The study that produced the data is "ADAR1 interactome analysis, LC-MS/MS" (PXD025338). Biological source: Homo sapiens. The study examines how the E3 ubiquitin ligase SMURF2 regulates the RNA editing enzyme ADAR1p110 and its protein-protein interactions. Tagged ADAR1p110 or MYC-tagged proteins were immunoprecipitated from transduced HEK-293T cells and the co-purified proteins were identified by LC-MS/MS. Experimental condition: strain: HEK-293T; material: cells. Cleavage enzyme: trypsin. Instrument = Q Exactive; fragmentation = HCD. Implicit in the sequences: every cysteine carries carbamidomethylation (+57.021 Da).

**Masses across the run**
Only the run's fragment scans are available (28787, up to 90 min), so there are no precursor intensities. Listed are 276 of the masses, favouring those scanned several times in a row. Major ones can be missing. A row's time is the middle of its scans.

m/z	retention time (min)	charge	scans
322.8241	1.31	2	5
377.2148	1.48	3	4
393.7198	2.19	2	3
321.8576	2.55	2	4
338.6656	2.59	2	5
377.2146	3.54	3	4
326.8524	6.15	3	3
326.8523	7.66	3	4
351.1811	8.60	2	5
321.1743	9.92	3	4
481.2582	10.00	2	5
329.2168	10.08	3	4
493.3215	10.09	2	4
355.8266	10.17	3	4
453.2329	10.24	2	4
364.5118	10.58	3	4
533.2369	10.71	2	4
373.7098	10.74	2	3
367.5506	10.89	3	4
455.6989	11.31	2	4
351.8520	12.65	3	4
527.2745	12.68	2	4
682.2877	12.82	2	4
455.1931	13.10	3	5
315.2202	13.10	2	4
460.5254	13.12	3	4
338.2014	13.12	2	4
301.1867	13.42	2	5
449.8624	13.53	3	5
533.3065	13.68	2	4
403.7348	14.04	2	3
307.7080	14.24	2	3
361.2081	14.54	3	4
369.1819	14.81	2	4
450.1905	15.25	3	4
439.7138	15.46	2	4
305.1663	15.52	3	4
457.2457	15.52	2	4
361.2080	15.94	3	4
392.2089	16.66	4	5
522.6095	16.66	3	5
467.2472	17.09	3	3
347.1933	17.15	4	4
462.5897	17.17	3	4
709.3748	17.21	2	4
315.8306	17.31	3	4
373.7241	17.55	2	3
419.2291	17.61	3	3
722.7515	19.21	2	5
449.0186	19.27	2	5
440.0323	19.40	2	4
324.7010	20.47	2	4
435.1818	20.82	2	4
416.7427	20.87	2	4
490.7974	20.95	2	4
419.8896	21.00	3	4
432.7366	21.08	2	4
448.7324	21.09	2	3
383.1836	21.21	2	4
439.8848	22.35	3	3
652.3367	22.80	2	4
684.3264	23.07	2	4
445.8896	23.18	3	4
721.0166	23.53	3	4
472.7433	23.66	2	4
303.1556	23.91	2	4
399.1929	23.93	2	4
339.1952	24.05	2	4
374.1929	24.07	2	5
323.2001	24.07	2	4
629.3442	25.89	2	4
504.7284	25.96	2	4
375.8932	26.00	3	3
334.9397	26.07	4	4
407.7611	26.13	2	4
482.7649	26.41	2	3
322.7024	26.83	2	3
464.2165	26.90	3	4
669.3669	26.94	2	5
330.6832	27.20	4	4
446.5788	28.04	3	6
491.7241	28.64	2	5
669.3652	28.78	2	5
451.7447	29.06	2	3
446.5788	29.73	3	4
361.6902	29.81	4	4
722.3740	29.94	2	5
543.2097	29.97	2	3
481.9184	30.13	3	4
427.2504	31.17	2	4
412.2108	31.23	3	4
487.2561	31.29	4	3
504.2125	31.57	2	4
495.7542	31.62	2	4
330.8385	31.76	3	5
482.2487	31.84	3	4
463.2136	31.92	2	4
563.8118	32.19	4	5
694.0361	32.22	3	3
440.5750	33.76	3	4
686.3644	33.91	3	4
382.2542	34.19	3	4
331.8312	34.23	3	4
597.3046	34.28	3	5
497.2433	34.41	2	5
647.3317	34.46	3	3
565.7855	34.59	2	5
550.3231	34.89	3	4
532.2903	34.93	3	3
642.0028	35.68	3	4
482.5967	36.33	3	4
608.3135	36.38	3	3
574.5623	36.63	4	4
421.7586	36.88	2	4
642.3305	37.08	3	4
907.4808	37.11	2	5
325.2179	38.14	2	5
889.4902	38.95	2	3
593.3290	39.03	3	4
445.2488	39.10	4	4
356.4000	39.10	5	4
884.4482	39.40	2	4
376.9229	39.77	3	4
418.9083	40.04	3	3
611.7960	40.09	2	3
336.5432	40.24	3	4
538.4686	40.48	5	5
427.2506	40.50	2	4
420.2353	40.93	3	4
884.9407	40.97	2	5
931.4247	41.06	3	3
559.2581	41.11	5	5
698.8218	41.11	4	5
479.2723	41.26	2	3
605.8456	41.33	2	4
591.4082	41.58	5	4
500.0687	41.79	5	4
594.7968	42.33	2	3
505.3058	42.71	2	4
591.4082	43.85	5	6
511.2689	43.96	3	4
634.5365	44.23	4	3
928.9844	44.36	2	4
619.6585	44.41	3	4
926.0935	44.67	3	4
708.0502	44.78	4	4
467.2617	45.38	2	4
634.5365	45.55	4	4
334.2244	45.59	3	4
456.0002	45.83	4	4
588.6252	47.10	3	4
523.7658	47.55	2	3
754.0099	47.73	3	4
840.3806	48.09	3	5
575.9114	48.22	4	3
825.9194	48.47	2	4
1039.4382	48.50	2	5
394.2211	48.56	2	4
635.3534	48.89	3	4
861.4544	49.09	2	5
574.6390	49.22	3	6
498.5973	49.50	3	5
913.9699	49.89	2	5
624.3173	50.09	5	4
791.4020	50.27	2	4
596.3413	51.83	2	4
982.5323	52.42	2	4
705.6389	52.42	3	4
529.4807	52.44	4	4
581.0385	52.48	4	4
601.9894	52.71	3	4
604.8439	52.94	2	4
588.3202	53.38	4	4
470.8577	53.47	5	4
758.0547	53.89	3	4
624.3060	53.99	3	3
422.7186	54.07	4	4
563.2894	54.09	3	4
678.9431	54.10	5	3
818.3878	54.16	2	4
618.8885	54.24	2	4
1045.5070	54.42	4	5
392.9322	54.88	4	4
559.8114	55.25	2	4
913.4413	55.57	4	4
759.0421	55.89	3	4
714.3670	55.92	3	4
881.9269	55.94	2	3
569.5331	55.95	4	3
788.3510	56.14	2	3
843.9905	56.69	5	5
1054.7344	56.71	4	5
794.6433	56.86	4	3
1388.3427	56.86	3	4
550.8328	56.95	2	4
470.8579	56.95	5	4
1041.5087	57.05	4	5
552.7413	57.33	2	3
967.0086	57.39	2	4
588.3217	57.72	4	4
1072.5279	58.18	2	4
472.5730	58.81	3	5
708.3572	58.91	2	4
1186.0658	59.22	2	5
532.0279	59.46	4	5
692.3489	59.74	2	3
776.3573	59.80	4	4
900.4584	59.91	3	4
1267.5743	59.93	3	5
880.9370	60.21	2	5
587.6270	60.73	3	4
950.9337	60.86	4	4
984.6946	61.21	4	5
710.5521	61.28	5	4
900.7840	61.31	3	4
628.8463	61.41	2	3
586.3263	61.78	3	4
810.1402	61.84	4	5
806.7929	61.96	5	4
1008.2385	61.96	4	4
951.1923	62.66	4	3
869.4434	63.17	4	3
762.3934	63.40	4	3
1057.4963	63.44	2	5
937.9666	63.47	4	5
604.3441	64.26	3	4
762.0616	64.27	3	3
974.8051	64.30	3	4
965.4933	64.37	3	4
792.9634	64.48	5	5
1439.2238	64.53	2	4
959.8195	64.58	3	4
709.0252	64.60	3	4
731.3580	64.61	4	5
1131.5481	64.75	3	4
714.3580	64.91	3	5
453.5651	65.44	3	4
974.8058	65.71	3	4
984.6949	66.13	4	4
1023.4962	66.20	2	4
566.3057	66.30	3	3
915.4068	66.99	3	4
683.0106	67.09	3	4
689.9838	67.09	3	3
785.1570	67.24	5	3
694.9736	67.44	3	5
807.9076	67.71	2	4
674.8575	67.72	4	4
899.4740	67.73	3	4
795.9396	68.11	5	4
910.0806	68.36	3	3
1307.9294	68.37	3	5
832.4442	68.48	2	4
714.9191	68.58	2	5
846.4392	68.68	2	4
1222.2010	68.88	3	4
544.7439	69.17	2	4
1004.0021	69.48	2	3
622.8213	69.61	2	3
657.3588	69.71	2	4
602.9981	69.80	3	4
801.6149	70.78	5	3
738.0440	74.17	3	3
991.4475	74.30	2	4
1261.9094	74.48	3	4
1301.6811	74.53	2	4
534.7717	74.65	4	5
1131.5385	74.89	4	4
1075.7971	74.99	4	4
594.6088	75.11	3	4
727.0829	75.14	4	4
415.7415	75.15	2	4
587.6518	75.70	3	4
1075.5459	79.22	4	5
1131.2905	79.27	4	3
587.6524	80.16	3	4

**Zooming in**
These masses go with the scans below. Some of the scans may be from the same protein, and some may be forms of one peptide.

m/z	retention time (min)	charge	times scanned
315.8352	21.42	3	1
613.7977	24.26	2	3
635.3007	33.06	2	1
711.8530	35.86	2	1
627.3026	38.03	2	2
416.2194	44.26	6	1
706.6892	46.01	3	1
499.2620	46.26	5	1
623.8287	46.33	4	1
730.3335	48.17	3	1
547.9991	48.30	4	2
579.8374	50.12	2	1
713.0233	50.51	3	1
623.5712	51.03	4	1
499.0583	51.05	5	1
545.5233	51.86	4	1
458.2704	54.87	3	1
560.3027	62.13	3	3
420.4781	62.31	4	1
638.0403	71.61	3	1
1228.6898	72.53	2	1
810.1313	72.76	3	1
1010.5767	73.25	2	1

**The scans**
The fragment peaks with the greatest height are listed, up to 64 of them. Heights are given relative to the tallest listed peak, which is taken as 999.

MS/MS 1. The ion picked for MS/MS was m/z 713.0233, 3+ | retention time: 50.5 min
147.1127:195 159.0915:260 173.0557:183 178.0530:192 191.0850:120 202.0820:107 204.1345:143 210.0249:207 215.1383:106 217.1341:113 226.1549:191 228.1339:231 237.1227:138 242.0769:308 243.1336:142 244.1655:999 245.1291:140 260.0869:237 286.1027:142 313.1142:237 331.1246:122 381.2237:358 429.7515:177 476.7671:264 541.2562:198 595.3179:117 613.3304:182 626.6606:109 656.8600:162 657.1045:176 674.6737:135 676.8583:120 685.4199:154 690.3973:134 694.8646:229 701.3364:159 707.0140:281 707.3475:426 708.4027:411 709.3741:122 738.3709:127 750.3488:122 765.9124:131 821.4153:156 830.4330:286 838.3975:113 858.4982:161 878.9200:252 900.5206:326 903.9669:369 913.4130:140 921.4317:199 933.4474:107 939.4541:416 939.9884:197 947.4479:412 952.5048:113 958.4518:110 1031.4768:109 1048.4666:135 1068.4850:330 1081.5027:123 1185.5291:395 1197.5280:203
What each peak is: 147.1127: y1, 173.0557: b2, 217.1341: internal-PF-CO, 226.1549: y2-H2O, 242.0769: b3-H2O, 244.1655: y2, 245.1291: internal-PF, 260.0869: b3, 313.1142: b4-H2O, 331.1246: b4, 381.2237: y3, 476.7671: y8++, 595.3179: y5, 626.6606: y16+++, 674.6737: y18+++, 707.0140: precursor-H2O+++, 707.3475: precursor-NH3+++, 708.4027: y6, 765.9124: y13++, 830.4330: y14++, 878.9200: b16++, 903.9669: y15++, 947.4479: b17++, 1048.4666: b10, 1185.5291: b11
Possible identities: {"DGSAFEDGLRHPFIVN(+0.98)HPK": 0.98}

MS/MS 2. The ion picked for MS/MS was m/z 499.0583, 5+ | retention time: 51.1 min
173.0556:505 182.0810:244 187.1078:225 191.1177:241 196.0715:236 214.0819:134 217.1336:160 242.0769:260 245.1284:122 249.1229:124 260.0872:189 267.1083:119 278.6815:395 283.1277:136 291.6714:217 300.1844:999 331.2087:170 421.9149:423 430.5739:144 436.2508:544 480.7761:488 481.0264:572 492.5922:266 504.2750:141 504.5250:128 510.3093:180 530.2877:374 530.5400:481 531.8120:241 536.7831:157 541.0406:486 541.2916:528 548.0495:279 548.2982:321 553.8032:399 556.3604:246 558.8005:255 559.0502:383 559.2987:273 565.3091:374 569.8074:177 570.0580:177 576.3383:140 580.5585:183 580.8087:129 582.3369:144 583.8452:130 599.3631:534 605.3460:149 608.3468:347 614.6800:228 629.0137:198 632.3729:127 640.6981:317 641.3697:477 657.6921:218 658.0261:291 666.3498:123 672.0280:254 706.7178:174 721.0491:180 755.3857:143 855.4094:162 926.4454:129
What each peak is: none
Possible identities: unassigned

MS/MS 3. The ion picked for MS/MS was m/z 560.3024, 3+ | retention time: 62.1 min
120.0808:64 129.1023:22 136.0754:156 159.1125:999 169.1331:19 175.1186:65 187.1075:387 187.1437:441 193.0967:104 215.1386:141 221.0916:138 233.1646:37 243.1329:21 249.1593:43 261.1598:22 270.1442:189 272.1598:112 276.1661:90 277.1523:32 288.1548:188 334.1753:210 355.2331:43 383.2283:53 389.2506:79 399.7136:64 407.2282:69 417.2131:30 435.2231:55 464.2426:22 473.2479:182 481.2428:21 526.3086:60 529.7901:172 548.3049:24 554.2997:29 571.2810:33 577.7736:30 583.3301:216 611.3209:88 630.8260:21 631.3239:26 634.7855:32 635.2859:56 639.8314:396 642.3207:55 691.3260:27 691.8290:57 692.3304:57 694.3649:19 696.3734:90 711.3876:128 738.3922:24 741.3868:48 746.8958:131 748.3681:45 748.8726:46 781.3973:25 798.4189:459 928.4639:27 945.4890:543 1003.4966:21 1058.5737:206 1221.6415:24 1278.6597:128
What each peak is: 120.0808: immonium F, 136.0754: immonium Y, 159.1125: a2, 175.1186: y1, 187.1075: b2, 187.1437: internal-TL-CO, 193.0967: internal-GY-CO, 215.1386: internal-TL, 221.0916: internal-GY, 233.1646: internal-LF-CO, 249.1593: internal-YL-CO, 261.1598: internal-LF, 270.1442: b3-H2O, 272.1598: internal-TLG, 276.1661: y2, 277.1523: internal-YL, 288.1548: b3, 334.1753: internal-LGY, 383.2283: b4-H2O, 389.2506: y3, 399.7136: y7++, 435.2231: internal-TLGY, 464.2426: y8-H2O++, 473.2479: y8++, 481.2428: internal-GYLF, 526.3086: y4, 529.7901: y9++, 554.2997: precursor-H2O+++, 583.3301: y5, 611.3209: y10++, 630.8260: y11-H2O++, 631.3239: y11-NH3++, 639.8314: y11++, 694.3649: y6-NH3, 696.3734: y12++, 711.3876: y6, 746.8958: y13++, 781.3973: y7-NH3, 798.4189: y7, 928.4639: y8-NH3, 945.4890: y8, 1058.5737: y9, 1221.6415: y10, 1278.6597: y11
Possible identities: {"SVTLGYLFSQGHLTR": 0.99}

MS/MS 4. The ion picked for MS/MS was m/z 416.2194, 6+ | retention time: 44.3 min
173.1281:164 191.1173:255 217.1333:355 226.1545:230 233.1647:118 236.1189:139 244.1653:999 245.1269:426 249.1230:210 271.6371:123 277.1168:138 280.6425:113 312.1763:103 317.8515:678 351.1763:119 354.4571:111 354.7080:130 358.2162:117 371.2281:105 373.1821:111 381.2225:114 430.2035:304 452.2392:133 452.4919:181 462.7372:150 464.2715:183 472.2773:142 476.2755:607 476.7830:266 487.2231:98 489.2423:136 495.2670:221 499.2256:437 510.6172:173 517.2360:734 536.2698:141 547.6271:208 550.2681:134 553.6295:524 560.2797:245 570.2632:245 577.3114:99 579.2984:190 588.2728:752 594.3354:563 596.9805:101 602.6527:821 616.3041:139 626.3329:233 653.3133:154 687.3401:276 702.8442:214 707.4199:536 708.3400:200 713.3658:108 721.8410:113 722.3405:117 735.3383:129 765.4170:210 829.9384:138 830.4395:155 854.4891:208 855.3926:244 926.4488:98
What each peak is: 173.1281: a2, 191.1173: y3++, 217.1333: internal-PF-CO, 226.1545: y2-H2O, 244.1653: y2, 245.1269: internal-PF, 249.1230: internal-FE-CO, 277.1168: internal-FE, 317.8515: y8+++, 351.1763: internal-VNH, 373.1821: internal-TRD, 381.2225: y3, 430.2035: internal-TRDG, 464.2715: internal-GLRH, 472.2773: y12+++, 476.2755: y8++, 495.2670: y4, 510.6172: y13+++, 553.6295: y14+++, 577.3114: y5-NH3, 594.3354: y5, 602.6527: y15+++, 616.3041: b6, 626.3329: y16+++, 687.3401: b7, 702.8442: b13++, 707.4199: y6, 765.4170: y13++, 829.9384: y14++, 830.4395: y14++ isotope, 854.4891: y7
Possible identities: {"VTRDGSAFEDGLRHPFIVNHPK": 0.99}

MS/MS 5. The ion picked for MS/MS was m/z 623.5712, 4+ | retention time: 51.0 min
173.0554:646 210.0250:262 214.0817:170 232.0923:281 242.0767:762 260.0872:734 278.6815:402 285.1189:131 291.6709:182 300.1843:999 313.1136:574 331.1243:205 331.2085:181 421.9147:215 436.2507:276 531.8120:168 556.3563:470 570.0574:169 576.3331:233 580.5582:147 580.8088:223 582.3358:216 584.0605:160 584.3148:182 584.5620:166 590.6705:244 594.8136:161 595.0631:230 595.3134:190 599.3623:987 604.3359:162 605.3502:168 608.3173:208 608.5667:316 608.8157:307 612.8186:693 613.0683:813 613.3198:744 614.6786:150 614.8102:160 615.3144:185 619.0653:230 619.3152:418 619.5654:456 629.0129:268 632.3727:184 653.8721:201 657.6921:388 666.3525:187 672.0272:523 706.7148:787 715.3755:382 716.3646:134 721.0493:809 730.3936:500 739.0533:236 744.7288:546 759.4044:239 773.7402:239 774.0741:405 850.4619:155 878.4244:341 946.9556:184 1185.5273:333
Against scan 1, the neutral mass is about 354.21 Da heavier. Recurring here: that scan's b2, b3, b4 and b11. Moved by the same mass, divided by the ion's charge: that scan's y8++ to 653.8721 (y11++ here), y16+++ to 744.7288 (y19+++ here).
What each peak is: 173.0554: b2, 232.0923: a3, 242.0767: b3-H2O, 260.0872: b3, 291.6709: y5-NH3++, 300.1843: y5++, 313.1136: b4-H2O, 331.1243: b4, 331.2085: y3, 436.2507: y11+++, 531.8120: y9++, 580.5582: y20++++, 580.8088: y20++++ isotope, 582.3358: y5-NH3, 590.6705: y15+++, 594.8136: y21++++, 595.0631: y21++++ isotope, 595.3134: y21++++ 2nd isotope, 599.3623: y5, 605.3502: y10++, 619.0653: precursor-H2O++++, 619.3152: precursor-NH3++++, 619.5654: precursor-NH3++++ isotope, 629.0129: y16+++, 653.8721: y11++, 672.0272: y17+++, 721.0493: y18+++, 744.7288: y19+++, 773.7402: y20+++, 774.0741: y20+++ isotope, 850.4619: y7, 878.4244: b16++, 946.9556: b17++, 1185.5273: b11
Possible identities: {"DGSAFEDGLRHPFIVNHPK(+43.01)VGR": 0.85}

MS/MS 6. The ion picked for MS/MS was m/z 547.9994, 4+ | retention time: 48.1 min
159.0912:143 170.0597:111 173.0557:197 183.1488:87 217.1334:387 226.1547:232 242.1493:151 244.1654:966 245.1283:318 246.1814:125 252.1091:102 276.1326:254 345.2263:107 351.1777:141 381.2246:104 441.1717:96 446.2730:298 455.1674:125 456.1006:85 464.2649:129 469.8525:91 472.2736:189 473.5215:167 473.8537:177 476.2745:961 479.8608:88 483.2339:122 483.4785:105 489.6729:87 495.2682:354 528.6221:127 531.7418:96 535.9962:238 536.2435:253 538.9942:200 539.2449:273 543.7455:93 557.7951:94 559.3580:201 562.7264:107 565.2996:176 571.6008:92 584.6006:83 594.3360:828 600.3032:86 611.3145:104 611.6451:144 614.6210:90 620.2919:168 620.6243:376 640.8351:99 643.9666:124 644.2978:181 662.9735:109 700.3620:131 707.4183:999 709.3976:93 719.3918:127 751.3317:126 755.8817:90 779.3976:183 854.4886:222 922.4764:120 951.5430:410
Against scan 1, this peptide measures about 51.92 Da heavier. Shared peaks include that scan's b2, y2 and y3. Moved by the same mass, divided by the ion's charge: scan 1's y16+++ to 643.9666.
What each peak is: 173.0557: b2, 217.1334: internal-PF-CO, 226.1547: y2-H2O, 244.1654: y2, 245.1283: internal-PF, 252.1091: internal-NH, 351.1777: internal-VNH, 381.2246: y3, 464.2649: internal-IVNH, 472.2736: y12+++, 476.2745: y8++, 495.2682: y4, 543.7455: precursor-NH3++++, 594.3360: y5, 620.2919: y15+++, 643.9666: y16+++, 644.2978: y16+++ isotope, 707.4183: y6, 854.4886: y7, 951.5430: y8
Possible identities: {"DGSAFEDGLRHPFIVNHPK plus an iron(III) ion in place of three protons (+52.911 Da), site not determined": 0.90}

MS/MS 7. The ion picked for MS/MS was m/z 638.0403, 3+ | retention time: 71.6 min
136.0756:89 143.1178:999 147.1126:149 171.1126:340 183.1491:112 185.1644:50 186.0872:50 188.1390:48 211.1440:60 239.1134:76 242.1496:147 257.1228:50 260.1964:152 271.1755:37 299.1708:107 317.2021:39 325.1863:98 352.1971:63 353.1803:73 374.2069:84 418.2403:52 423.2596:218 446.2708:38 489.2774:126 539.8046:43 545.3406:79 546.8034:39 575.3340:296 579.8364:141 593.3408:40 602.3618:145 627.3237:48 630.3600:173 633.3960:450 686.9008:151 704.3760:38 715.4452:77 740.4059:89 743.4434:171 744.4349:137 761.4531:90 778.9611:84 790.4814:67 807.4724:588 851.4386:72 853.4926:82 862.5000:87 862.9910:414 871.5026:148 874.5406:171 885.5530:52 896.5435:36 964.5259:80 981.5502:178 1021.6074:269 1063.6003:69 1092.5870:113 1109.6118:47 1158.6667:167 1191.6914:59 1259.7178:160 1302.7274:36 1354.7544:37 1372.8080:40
What each peak is: 136.0756: immonium Y, 143.1178: a2, 147.1126: y1, 171.1126: b2, 183.1491: internal-PI-CO, 186.0872: internal-QG, 211.1440: internal-PI, 239.1134: internal-TH, 242.1496: internal-LQ, 257.1228: internal-QGA, 260.1964: y2, 271.1755: a3, 299.1708: b3, 317.2021: y5++, 352.1971: internal-LTH, 374.2069: internal-PIY, 423.2596: y3, 579.8364: y9++, 630.3600: y10++, 633.3960: y5, 686.9008: y11++, 743.4434: y12++, 744.4349: y6-NH3, 761.4531: y6, 778.9611: y13++, 807.4724: y14++, 862.5000: y15-H2O++, 862.9910: y15-NH3++, 871.5026: y15++, 874.5406: y7, 1021.6074: y8, 1158.6667: y9, 1259.7178: y10, 1372.8080: y11
Possible identities: {"GLQGALLTHFLQPIYLK": 0.99}

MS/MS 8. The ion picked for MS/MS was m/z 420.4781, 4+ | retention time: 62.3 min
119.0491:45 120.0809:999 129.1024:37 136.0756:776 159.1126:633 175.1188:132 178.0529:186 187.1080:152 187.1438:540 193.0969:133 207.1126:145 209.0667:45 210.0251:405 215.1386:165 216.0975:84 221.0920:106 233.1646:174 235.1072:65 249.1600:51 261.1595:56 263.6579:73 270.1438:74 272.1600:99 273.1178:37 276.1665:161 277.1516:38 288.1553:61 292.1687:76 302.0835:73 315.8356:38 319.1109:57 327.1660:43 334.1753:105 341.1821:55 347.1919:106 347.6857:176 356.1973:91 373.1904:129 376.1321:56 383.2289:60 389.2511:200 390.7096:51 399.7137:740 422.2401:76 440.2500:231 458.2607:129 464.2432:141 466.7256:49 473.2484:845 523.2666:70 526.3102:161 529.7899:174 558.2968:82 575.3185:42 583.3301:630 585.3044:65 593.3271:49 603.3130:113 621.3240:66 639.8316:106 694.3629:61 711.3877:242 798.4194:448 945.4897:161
Same neutral mass as scan 3, in a different charge state and at about the same time. Shared peaks include scan 3's y5, y6, y7, y7++, y8, y8++, y9++ and y11++.
What each peak is: 120.0809: immonium F, 136.0756: immonium Y, 159.1126: a2, 175.1188: y1, 187.1080: b2, 187.1438: internal-TL-CO, 193.0969: internal-GY-CO, 207.1126: internal-FS-CO, 215.1386: internal-TL, 216.0975: internal-SQ, 221.0920: internal-GY, 233.1646: internal-LF-CO, 235.1072: internal-FS, 261.1595: internal-LF, 263.6579: y4++, 270.1438: b3-H2O, 272.1600: internal-TLG, 273.1178: internal-SQG, 276.1665: y2, 288.1553: b3, 292.1687: y5++, 315.8356: y8+++, 334.1753: internal-LGY, 347.1919: y6-H2O++, 347.6857: y6-NH3++, 356.1973: y6++, 383.2289: b4-H2O, 389.2511: y3, 390.7096: y7-H2O++, 399.7137: y7++, 440.2500: b5-H2O, 458.2607: b5, 464.2432: y8-H2O++, 473.2484: y8++, 526.3102: y4, 529.7899: y9++, 583.3301: y5, 593.3271: a6, 603.3130: b6-H2O, 621.3240: b6, 639.8316: y11++, 694.3629: y6-NH3, 711.3877: y6, 798.4194: y7, 945.4897: y8
Possible identities: {"SVTLGYLFSQGHLTR": 0.99}

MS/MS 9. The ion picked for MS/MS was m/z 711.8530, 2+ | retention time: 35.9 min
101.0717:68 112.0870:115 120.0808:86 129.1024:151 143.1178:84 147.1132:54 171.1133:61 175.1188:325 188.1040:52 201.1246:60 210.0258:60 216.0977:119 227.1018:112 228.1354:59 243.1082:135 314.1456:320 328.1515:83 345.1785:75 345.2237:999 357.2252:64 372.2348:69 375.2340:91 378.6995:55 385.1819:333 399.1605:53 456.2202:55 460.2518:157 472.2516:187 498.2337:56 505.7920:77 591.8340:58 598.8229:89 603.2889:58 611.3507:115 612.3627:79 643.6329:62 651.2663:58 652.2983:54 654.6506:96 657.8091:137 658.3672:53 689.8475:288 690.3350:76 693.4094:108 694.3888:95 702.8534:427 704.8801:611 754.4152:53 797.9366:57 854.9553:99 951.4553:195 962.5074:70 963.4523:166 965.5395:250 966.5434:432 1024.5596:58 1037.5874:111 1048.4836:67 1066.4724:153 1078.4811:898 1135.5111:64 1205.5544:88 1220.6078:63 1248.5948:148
What each peak is: 112.0870: immonium R-NH3, 120.0808: immonium F, 143.1178: internal-GL-CO, 171.1133: internal-GL, 175.1188: y1, 201.1246: b2, 216.0977: internal-GSA, 345.2237: y3, 357.2252: b3, 460.2518: y4, 472.2516: b4, 603.2889: y11-NH3++, 702.8534: precursor-H2O++, 951.4553: y9, 963.4523: b9, 1066.4724: y10, 1078.4811: b10, 1135.5111: b11, 1205.5544: y11-NH3, 1248.5948: b12
Possible identities: {"VTRDGSAFEDGLR": 0.99}

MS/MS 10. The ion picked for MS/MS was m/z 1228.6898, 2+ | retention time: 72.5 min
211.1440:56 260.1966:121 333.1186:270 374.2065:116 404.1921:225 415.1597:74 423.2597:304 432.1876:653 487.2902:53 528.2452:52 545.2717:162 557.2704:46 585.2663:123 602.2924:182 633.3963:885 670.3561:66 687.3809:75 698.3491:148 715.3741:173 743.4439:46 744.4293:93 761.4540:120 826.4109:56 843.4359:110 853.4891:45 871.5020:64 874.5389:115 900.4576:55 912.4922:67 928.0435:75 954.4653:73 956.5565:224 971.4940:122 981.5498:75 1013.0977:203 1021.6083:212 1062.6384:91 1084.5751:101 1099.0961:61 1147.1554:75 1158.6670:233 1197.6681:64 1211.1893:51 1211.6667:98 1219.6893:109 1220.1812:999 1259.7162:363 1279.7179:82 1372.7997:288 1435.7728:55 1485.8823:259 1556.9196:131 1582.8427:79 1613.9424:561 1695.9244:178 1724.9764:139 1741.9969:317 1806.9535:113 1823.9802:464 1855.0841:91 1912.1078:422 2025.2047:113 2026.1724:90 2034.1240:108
Compared with scan 7, the neutral mass is about 544.27 Da heavier. Recurring here: that scan's y6, y7, y8, y9, y10, y11, y12++ and y15++. Shifted by that mass: scan 7's b2 to 715.3741 (b6 here), b3 to 843.4359 (b7 here).
What each peak is: 211.1440: internal-PI, 260.1966: y2, 333.1186: b2, 374.2065: internal-PIY, 404.1921: a3, 415.1597: b3-NH3, 423.2597: y3, 432.1876: b3, 487.2902: internal-PIYL, 528.2452: b4-NH3, 545.2717: b4, 585.2663: b5-NH3, 602.2924: b5, 633.3963: y5, 687.3809: a6, 698.3491: b6-NH3, 715.3741: b6, 743.4439: y12++, 744.4293: y6-NH3, 761.4540: y6, 826.4109: b7-NH3, 843.4359: b7, 871.5020: y15++, 874.5389: y7, 900.4576: b8, 912.4922: b16++, 928.0435: y16++, 954.4653: b9-NH3, 956.5565: y17++, 971.4940: b9, 1013.0977: y18++, 1021.6083: y8, 1062.6384: y19++, 1084.5751: b10, 1099.0961: b19++, 1158.6670: y9, 1197.6681: b11, 1219.6893: precursor-H2O++, 1220.1812: precursor-NH3++, 1259.7162: y10, 1372.7997: y11, 1435.7728: b13, 1485.8823: y12, 1556.9196: y13, 1582.8427: b14, 1613.9424: y14, 1695.9244: b15, 1724.9764: y15-NH3, 1741.9969: y15, 1806.9535: b16-NH3, 1823.9802: b16, 1855.0841: y16, 1912.1078: y17, 2025.2047: y18, 2034.1240: b18
Possible identities: {"W(+31.99)NVLGLQGALLTHFLQPIYLK": 0.90}

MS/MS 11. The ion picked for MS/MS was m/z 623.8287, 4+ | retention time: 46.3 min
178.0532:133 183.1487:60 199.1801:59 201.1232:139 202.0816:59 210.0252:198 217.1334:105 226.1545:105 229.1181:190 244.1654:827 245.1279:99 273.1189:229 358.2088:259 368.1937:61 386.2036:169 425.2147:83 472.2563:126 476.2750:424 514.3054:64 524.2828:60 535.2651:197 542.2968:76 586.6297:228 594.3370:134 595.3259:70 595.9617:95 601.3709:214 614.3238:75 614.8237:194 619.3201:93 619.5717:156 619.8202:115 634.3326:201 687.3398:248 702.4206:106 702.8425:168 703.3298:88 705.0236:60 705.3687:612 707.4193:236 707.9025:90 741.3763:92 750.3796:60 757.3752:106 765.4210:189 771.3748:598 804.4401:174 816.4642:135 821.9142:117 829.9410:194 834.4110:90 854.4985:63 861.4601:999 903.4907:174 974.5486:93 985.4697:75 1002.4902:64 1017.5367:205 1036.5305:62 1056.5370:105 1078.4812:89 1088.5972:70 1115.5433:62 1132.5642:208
Same neutral mass as scan 4, at another charge, but 2 min later. Recurring here: that scan's b7, b13++, y2, y5, y6, y8++, y13++ and y14++.
What each peak is: 201.1232: b2, 217.1334: internal-PF-CO, 226.1545: y2-H2O, 244.1654: y2, 245.1279: internal-PF, 472.2563: b4, 476.2750: y8++, 594.3370: y5, 595.9617: b16+++, 619.3201: precursor-H2O++++, 619.5717: precursor-NH3++++, 619.8202: precursor-NH3++++ isotope, 687.3398: b7, 702.8425: b13++, 707.4193: y6, 707.9025: y12++, 750.3796: b20+++, 765.4210: y13++, 771.3748: b14++, 829.9410: y14++, 834.4110: b8, 1056.5370: b19++, 1078.4812: b10, 1088.5972: y9
Possible identities: {"VTRDGSAFEDGLRHPFIVNHPK": 0.99}

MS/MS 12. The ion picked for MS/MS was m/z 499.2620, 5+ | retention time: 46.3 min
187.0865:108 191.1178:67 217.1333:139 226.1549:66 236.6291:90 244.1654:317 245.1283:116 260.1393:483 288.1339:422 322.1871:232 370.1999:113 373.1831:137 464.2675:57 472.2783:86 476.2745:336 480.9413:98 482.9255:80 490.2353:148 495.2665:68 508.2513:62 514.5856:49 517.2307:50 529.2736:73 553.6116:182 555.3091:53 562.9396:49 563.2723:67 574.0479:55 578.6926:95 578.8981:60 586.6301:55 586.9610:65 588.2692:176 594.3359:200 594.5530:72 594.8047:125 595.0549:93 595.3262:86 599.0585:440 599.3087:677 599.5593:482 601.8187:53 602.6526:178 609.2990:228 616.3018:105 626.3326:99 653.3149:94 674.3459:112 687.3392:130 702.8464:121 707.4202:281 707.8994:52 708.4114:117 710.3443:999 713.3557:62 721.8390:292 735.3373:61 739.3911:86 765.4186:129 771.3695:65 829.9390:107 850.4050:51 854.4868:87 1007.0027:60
The same neutral mass as scan 4, at another charge, but 2 min later. The peaks in common include that scan's y6, y7, y8++, y12+++, y13++, y14++, y15+++ and y16+++.
What each peak is: 191.1178: y3++, 226.1549: y2-H2O, 236.6291: b4++, 244.1654: y2, 373.1831: internal-TRD, 472.2783: y12+++, 476.2745: y8++, 495.2665: y4, 514.5856: b14+++, 529.2736: b5, 594.3359: y5, 602.6526: y15+++, 616.3018: b6, 626.3326: y16+++, 674.3459: y18+++, 687.3392: b7, 702.8464: b13++, 707.4202: y6, 707.8994: y12++, 765.4186: y13++, 771.3695: b14++, 829.9390: y14++, 854.4868: y7
Possible identities: {"VTRDGSAFEDGLRHPFIVNHPK": 0.99}

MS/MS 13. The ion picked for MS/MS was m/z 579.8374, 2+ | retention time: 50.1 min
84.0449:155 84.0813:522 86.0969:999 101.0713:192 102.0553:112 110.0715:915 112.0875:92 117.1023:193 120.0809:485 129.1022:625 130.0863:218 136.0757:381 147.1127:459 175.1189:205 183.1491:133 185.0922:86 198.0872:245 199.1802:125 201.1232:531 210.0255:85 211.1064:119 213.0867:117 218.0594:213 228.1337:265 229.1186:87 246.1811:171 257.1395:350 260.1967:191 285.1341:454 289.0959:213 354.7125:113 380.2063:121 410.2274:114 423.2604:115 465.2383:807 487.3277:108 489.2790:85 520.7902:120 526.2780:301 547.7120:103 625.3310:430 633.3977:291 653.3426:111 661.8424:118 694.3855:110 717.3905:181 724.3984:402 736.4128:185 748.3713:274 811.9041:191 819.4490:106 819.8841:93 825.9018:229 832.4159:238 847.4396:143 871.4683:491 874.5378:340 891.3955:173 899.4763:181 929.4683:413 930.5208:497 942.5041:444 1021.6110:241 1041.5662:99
Relative to scan 7, this peptide measures about 753.44 Da lighter. The peaks in common include that scan's y1, y2, y3, y5, y7 and y8.
What each peak is: 84.0449: immonium Q-NH3, 84.0813: immonium K-NH3, 86.0969: immonium L/I, 101.0713: immonium Q, 110.0715: immonium H, 120.0809: immonium F, 129.1022: y1-H2O, 130.0863: y1-NH3, 136.0757: immonium Y, 147.1127: y1, 257.1395: a2, 260.1967: y2, 285.1341: b2, 380.2063: b3-H2O, 423.2604: y3, 526.2780: b4, 633.3977: y5, 736.4128: b6, 874.5378: y7, 899.4763: b7, 1021.6110: y8
Possible identities: {"HFLQPIYLK": 0.99}

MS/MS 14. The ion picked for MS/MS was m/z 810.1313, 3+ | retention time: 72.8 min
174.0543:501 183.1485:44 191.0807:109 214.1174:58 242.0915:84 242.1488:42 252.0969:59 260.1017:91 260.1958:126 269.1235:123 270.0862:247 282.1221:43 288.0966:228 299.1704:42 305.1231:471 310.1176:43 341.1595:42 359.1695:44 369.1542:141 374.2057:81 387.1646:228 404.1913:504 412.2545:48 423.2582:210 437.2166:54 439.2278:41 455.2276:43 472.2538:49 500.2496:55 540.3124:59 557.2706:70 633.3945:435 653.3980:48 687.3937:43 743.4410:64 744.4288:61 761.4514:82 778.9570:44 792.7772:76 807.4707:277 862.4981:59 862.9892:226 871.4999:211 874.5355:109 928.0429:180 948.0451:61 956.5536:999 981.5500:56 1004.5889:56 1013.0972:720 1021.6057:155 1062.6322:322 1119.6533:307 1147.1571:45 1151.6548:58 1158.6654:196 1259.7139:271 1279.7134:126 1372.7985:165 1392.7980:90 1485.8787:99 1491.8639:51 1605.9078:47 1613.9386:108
Against scan 10, the neutral mass is about 27.99 Da lighter. Recurring here: that scan's y12, y12++, y14, y15++, y16++, y17++, y18++ and y19++. Shifted by that mass: that scan's b2 to 305.1231, b3 to 404.1913.
What each peak is: 214.1174: internal-NV, 242.1488: internal-LQ, 260.1958: y2, 288.0966: b2-NH3, 299.1704: internal-GLQ, 305.1231: b2, 374.2057: internal-PIY, 387.1646: b3-NH3, 404.1913: b3, 412.2545: internal-LGLQ, 423.2582: y3, 500.2496: b4-NH3, 557.2706: b5-NH3, 633.3945: y5, 743.4410: y12++, 744.4288: y6-NH3, 761.4514: y6, 778.9570: y13++, 807.4707: y14++, 862.4981: y15-H2O++, 862.9892: y15-NH3++, 871.4999: y15++, 874.5355: y7, 928.0429: y16++, 948.0451: y17-NH3++, 956.5536: y17++, 1004.5889: y8-NH3, 1013.0972: y18++, 1021.6057: y8, 1062.6322: y19++, 1119.6533: y20++, 1151.6548: b11-H2O, 1158.6654: y9, 1259.7139: y10, 1372.7985: y11, 1485.8787: y12, 1613.9386: y14
Possible identities: {"W(+3.99)NVLGLQGALLTHFLQPIYLK": 0.90}

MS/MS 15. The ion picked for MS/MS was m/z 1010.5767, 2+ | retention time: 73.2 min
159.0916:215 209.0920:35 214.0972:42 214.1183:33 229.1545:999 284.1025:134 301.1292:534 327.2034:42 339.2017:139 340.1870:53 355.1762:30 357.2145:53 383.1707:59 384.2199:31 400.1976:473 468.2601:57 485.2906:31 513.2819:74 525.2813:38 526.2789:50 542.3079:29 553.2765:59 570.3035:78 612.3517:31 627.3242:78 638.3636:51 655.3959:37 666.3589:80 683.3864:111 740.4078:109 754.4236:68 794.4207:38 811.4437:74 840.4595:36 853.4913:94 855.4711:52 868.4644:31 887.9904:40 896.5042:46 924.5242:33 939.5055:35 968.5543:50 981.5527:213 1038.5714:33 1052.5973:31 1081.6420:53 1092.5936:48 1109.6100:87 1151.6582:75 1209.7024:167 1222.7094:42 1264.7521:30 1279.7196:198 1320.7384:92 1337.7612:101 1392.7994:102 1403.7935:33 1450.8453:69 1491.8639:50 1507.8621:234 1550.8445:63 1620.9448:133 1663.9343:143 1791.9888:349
What each peak is: 159.0916: immonium W, 214.1183: internal-NV, 229.1545: y2, 284.1025: b2-NH3, 301.1292: b2, 327.2034: internal-NVL, 339.2017: y3-H2O, 340.1870: y3-NH3, 357.2145: y3, 383.1707: b3-NH3, 400.1976: b3, 485.2906: a4, 513.2819: b4, 526.2789: internal-HFLQ, 542.3079: a5, 553.2765: b5-NH3, 570.3035: b5, 655.3959: a6, 666.3589: b6-NH3, 683.3864: b6, 754.4236: y6, 794.4207: b7-NH3, 811.4437: b7, 855.4711: y7, 868.4644: b8, 887.9904: b16-NH3++, 896.5042: b16++, 939.5055: b9, 968.5543: y8, 1052.5973: b10, 1081.6420: y9, 1209.7024: y11, 1320.7384: y12-NH3, 1337.7612: y12, 1450.8453: y13, 1507.8621: y14, 1550.8445: b14, 1620.9448: y15, 1663.9343: b15, 1791.9888: b16
Possible identities: {"WNVLGLQGALLTHFLQPI": 0.99}

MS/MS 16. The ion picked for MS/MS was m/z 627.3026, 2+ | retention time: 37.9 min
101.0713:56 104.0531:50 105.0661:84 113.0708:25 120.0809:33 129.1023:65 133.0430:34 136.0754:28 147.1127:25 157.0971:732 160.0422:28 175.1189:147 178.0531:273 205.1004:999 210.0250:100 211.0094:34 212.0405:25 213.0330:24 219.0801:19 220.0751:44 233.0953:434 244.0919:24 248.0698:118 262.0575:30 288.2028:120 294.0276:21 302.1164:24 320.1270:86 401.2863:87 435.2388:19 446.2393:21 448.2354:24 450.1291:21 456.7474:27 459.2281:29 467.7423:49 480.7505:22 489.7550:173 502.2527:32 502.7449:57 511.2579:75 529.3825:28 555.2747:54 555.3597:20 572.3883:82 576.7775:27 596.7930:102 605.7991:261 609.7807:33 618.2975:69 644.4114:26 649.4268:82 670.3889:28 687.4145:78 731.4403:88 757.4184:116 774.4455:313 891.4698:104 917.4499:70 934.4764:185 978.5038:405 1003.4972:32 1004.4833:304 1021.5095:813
What each peak is: 104.0531: immonium M, 133.0430: immonium C(cam), 175.1189: y1, 205.1004: a2, 219.0801: internal-MS, 220.0751: internal-SC-CO, 233.0953: b2, 248.0698: internal-SC, 288.2028: y2, 302.1164: b3-H2O, 320.1270: b3, 401.2863: y3, 450.1291: internal-SCSD, 459.2281: y7-NH3++, 467.7423: y7++, 502.2527: y8-H2O++, 502.7449: y8-NH3++, 511.2579: y8++, 555.3597: y4-NH3, 572.3883: y4, 576.7775: y9++, 618.2975: precursor-H2O++, 670.3889: y5-NH3, 687.4145: y5, 757.4184: y6-NH3, 774.4455: y6, 917.4499: y7-NH3, 934.4764: y7, 1003.4972: y8-H2O, 1004.4833: y8-NH3, 1021.5095: y8
Possible identities: {"TMSCSDK(+43.01)ILR": 0.90}

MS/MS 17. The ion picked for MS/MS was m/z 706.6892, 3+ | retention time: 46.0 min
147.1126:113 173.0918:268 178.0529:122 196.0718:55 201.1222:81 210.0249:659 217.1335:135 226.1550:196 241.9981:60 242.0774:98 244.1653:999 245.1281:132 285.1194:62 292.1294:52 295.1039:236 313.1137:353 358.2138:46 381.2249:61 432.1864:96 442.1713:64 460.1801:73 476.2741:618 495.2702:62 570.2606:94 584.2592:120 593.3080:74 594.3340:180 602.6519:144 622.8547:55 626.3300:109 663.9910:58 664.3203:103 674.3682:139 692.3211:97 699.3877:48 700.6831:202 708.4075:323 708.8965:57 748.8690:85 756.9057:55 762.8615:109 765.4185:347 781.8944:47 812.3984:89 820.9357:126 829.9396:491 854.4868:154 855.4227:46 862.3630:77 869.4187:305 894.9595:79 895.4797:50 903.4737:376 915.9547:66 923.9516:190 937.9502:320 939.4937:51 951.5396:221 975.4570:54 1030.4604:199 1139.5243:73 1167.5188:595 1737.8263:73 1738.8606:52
Relative to scan 1, the neutral mass is about 19.00 Da lighter. Recurring here: scan 1's y1, y2 and y3. Shifted by that mass, divided by the ion's charge: scan 1's b16++ to 869.4187, b17++ to 937.9502.
What each peak is: 147.1126: y1, 217.1335: internal-PF-CO, 226.1550: y2-H2O, 242.0774: b3, 244.1653: y2, 245.1281: internal-PF, 285.1194: a4, 295.1039: b4-H2O, 313.1137: b4, 358.2138: internal-PFI, 381.2249: y3, 432.1864: a5, 442.1713: b5-H2O, 460.1801: b5, 476.2741: y8++, 495.2702: y4, 584.2592: b11++, 594.3340: y5, 622.8547: y10++, 626.3300: y16+++, 699.3877: y12-NH3++, 700.6831: precursor-H2O+++, 756.9057: y13-NH3++, 762.8615: b14++, 765.4185: y13++, 812.3984: b15++, 820.9357: y14-H2O++, 829.9396: y14++, 854.4868: y7, 869.4187: b16++, 894.9595: y15-NH3++, 903.4737: y15++, 937.9502: b17++, 951.5396: y8, 1030.4604: b10, 1139.5243: a11, 1167.5188: b11, 1737.8263: b16
Possible identities: {"D(-18.01)GSAFEDGLRHPFIVNHPK": 0.70, "DGS(-18.01)AFEDGLRHPFIVNHPK": 0.15}

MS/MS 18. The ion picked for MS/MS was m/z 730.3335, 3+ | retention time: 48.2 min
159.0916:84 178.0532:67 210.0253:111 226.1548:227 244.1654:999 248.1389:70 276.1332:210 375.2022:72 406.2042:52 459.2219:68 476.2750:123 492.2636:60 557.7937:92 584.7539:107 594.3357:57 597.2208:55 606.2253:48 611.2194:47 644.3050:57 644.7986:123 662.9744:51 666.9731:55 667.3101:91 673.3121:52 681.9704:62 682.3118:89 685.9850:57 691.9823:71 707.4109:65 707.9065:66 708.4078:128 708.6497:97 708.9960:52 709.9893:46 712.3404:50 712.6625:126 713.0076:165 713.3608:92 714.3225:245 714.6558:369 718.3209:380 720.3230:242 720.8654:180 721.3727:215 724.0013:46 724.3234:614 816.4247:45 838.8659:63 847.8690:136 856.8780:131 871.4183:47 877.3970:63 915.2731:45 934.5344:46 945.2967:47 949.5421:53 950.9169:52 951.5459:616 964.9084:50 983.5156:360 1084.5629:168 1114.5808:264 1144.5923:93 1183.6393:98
What each peak is: 226.1548: y2-H2O, 244.1654: y2, 248.1389: y4++, 476.2750: y8++, 594.3357: y5, 611.2194: b11-NH3++, 707.4109: y6, 707.9065: y12++, 724.3234: precursor-H2O+++, 838.8659: b15-H2O++, 847.8690: b15++, 945.2967: b9, 951.5459: y8, 964.9084: b17-NH3++
Possible identities: {"DGSAFEDGLRHPFIVNHPK and an iron(III) ion in place of three protons (+52.911 Da), position not fixed by the fragments": 0.40}

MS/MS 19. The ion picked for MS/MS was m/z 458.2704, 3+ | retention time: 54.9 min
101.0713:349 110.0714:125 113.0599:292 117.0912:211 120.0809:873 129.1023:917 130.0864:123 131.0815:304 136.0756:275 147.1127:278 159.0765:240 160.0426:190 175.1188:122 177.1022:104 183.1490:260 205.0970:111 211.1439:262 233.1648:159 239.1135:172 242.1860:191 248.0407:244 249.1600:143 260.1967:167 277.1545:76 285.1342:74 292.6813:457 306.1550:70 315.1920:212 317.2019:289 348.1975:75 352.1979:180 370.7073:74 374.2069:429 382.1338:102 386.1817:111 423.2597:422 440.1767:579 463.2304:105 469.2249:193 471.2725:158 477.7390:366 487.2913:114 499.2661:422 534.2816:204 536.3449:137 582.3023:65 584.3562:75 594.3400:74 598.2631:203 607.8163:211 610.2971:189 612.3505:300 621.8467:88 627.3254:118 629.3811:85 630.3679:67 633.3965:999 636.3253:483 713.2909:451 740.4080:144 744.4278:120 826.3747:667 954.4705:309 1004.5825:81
Compared with scan 13, the neutral mass is about 214.13 Da heavier. Recurring here: scan 13's y1, y2, y3 and y5. Shifted by that mass: scan 13's b2 to 499.2661 (b4 here), b4 to 740.4080 (b6 here).
What each peak is: 101.0713: immonium Q, 110.0714: immonium H, 120.0809: immonium F, 129.1023: y1-H2O, 130.0864: y1-NH3, 136.0756: immonium Y, 147.1127: y1, 242.1860: y2-H2O, 260.1967: y2, 317.2019: y5++, 352.1979: b3, 370.7073: b6++, 374.2069: internal-PIY, 386.1817: internal-THF, 423.2597: y3, 471.2725: a4, 487.2913: internal-PIYL, 499.2661: b4, 536.3449: y4, 584.3562: a5, 594.3400: b5-H2O, 612.3505: b5, 621.8467: y10-NH3++, 633.3965: y5, 740.4080: b6, 744.4278: y6-NH3, 1004.5825: y8-NH3
Possible identities: {"LTHFLQPIYLK": 0.99}

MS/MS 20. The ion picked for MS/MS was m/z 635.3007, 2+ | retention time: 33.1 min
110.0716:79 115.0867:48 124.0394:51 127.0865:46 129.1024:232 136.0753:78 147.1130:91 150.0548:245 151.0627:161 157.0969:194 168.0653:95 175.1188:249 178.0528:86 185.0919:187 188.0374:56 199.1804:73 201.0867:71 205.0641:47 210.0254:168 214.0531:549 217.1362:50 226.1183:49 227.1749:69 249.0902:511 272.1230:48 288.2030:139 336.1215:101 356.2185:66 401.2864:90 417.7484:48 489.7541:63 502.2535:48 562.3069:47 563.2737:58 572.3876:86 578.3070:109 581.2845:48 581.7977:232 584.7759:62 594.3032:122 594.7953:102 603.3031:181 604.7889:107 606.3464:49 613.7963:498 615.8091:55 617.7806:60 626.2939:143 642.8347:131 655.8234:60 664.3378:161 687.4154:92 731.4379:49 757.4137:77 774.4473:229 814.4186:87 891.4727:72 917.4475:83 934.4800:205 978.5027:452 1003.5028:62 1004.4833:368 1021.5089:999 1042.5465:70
Compared with scan 16, the neutral mass is about 16.00 Da heavier. Shared peaks include scan 16's y1, y2, y3, y4, y5, y6, y7 and y8. Moved by the same mass, divided by the ion's charge: that scan's b2 to 249.0902, b3 to 336.1215, y9++ to 584.7759.
What each peak is: 175.1188: y1, 185.0919: b2-CH4SO, 249.0902: b2, 272.1230: b3-CH4SO, 288.2030: y2, 336.1215: b3, 401.2864: y3, 502.2535: y8-H2O++, 572.3876: y4, 584.7759: y9++, 603.3031: precursor-CH4SO++, 626.2939: precursor-H2O++, 687.4154: y5, 757.4137: y6-NH3, 774.4473: y6, 917.4475: y7-NH3, 934.4800: y7, 1003.5028: y8-H2O, 1004.4833: y8-NH3, 1021.5089: y8
Possible identities: {"TM(+15.99)SCSDK(+43.01)ILR": 0.90}

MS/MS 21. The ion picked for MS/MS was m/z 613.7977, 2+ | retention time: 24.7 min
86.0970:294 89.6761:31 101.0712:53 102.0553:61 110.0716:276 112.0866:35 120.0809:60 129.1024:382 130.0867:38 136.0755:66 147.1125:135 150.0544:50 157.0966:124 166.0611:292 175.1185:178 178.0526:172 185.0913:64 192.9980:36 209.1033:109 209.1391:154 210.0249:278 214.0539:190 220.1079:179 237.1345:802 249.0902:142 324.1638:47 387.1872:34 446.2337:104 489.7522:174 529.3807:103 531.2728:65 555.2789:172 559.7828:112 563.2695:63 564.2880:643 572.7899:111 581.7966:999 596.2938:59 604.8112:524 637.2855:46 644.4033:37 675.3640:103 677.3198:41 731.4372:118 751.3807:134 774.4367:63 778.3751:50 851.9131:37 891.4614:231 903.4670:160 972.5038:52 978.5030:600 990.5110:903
Relative to scan 20, this peptide measures about 43.01 Da lighter. The peaks in common include scan 20's b2 and y1. Moved by the same mass: that scan's y4 to 529.3807, y5 to 644.4033, y6 to 731.4372, y7 to 891.4614, y8 to 978.5030.
What each peak is: 86.0970: immonium L/I, 112.0866: immonium R-NH3, 175.1185: y1, 185.0913: b2-CH4SO, 249.0902: b2, 446.2337: y7++, 489.7522: y8++, 529.3807: y4, 531.2728: y9-CH4SO++, 563.2695: y9++, 581.7966: precursor-CH4SO++, 644.4033: y5, 731.4372: y6, 891.4614: y7, 978.5030: y8
Possible identities: {"TM(+15.99)SCSDKILR": 0.99}

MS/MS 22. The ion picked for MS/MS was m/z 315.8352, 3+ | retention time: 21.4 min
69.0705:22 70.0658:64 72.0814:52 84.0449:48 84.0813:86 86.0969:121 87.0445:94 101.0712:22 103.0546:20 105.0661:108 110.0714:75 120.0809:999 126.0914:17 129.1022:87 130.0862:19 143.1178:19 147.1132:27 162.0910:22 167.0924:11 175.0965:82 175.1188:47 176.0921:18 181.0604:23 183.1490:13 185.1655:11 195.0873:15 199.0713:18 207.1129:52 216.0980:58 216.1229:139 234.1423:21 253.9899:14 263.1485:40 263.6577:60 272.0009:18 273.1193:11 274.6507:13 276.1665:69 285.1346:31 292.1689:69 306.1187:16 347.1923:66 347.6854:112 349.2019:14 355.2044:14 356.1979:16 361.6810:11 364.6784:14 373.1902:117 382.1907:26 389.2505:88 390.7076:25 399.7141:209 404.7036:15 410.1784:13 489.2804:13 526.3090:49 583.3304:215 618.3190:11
Against scan 8, the neutral mass is about 733.40 Da lighter. Recurring here: scan 8's y2, y3, y4, y4++, y5, y5++, y6++ and y7++.
What each peak is: 84.0449: immonium Q-NH3, 86.0969: immonium L/I, 101.0712: immonium Q, 110.0714: immonium H, 120.0809: immonium F, 167.0924: internal-GH-CO, 175.1188: y1, 195.0873: internal-GH, 207.1129: a2, 216.0980: internal-SQ, 263.6577: y4++, 273.1193: internal-SQG, 276.1665: y2, 292.1689: y5++, 347.1923: y6-H2O++, 347.6854: y6-NH3++, 356.1979: y6++, 389.2505: y3, 390.7076: y7-H2O++, 399.7141: y7++, 410.1784: internal-SQGH, 526.3090: y4, 583.3304: y5
Possible identities: {"FSQGHLTR": 0.99}

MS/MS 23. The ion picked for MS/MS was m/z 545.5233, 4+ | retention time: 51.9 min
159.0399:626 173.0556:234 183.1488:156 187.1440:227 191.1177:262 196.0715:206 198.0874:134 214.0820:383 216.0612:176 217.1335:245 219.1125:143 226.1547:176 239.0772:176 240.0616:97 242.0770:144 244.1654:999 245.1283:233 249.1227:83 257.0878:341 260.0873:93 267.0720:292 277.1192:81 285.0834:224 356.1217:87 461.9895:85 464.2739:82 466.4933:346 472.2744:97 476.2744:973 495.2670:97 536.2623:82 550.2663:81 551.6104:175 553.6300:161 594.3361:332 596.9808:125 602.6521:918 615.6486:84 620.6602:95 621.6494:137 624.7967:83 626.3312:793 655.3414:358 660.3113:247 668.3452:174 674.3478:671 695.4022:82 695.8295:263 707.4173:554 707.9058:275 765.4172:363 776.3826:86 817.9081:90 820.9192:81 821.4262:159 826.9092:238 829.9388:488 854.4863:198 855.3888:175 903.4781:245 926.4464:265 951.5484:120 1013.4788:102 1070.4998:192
Relative to scan 6, the neutral mass is about 9.90 Da lighter. Recurring here: that scan's y2, y4, y5, y6, y7, y8, y8++ and y12+++.
What each peak is: 159.0399: b1, 173.0556: internal-DG, 191.1177: y3++, 216.0612: b2, 217.1335: internal-PF-CO, 219.1125: internal-AF, 226.1547: y2-H2O, 244.1654: y2, 245.1283: internal-PF, 249.1227: internal-FE-CO, 277.1192: internal-FE, 285.0834: b3-H2O, 356.1217: b4-H2O, 464.2739: internal-GLRH, 472.2744: y12+++, 476.2744: y8++, 495.2670: y4, 553.6300: y14+++, 594.3361: y5, 602.6521: y15+++, 626.3312: y16+++, 655.3414: y17+++, 674.3478: y18+++, 707.4173: y6, 707.9058: y12++, 765.4172: y13++, 821.4262: y14-NH3++, 829.9388: y14++, 854.4863: y7, 903.4781: y15++, 951.5484: y8
Possible identities: {"(+43.01)-DGSAFEDGLRHPFIVNHPK": 0.55}

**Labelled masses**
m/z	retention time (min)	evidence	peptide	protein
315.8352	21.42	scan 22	FSQGHLTR	ADAR
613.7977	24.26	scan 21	TM(+15.99)SCSDKILR	ADAR
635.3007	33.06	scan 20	TM(+15.99)SCSDK(+43.01)ILR	ADAR
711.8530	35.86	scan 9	VTRDGSAFEDGLR	ADAR
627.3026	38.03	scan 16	TMSCSDK(+43.01)ILR	ADAR
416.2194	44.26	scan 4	VTRDGSAFEDGLRHPFIVNHPK	ADAR
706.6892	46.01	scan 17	D(-18.01)GSAFEDGLRHPFIVNHPK (site uncertain)	ADAR
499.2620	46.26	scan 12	VTRDGSAFEDGLRHPFIVNHPK	ADAR
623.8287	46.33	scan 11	VTRDGSAFEDGLRHPFIVNHPK	ADAR
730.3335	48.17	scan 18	DGSAFEDGLRHPFIVNHPK + an iron(III) ion in place of three protons (+52.911 Da) (site open) (only a guess)	ADAR, if the peptide is right
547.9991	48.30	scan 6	DGSAFEDGLRHPFIVNHPK and an iron(III) ion in place of three protons (+52.911 Da), position not fixed by the fragments	ADAR
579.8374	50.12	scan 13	HFLQPIYLK	ADAR
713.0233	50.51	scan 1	DGSAFEDGLRHPFIVN(+0.98)HPK	ADAR
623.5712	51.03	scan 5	DGSAFEDGLRHPFIVNHPK(+43.01)VGR	ADAR
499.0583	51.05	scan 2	unknown	-
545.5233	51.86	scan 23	(+43.01)-DGSAFEDGLRHPFIVNHPK (uncertain)	ADAR, if the peptide is right
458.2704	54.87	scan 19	LTHFLQPIYLK	ADAR
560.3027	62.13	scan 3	SVTLGYLFSQGHLTR	ADAR
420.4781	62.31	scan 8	SVTLGYLFSQGHLTR	ADAR
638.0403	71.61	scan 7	GLQGALLTHFLQPIYLK	ADAR
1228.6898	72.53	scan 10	W(+31.99)NVLGLQGALLTHFLQPIYLK	ADAR
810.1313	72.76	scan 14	W(+3.99)NVLGLQGALLTHFLQPIYLK	ADAR
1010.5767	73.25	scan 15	WNVLGLQGALLTHFLQPI	ADAR

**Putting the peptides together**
- Scans 1, 3, 4, 5, 6, 7, 8, 9, 10, 11, 12, 13, 14, 15, 16, 17, 19, 20, 21 and 22: 12 peptides of Double-stranded RNA-specific adenosine deaminase (ADAR, P55265). These scans cover residues 1033-1078 and 1084-1108 of its 1226 residues. Scans 18 and 23 may belong here too.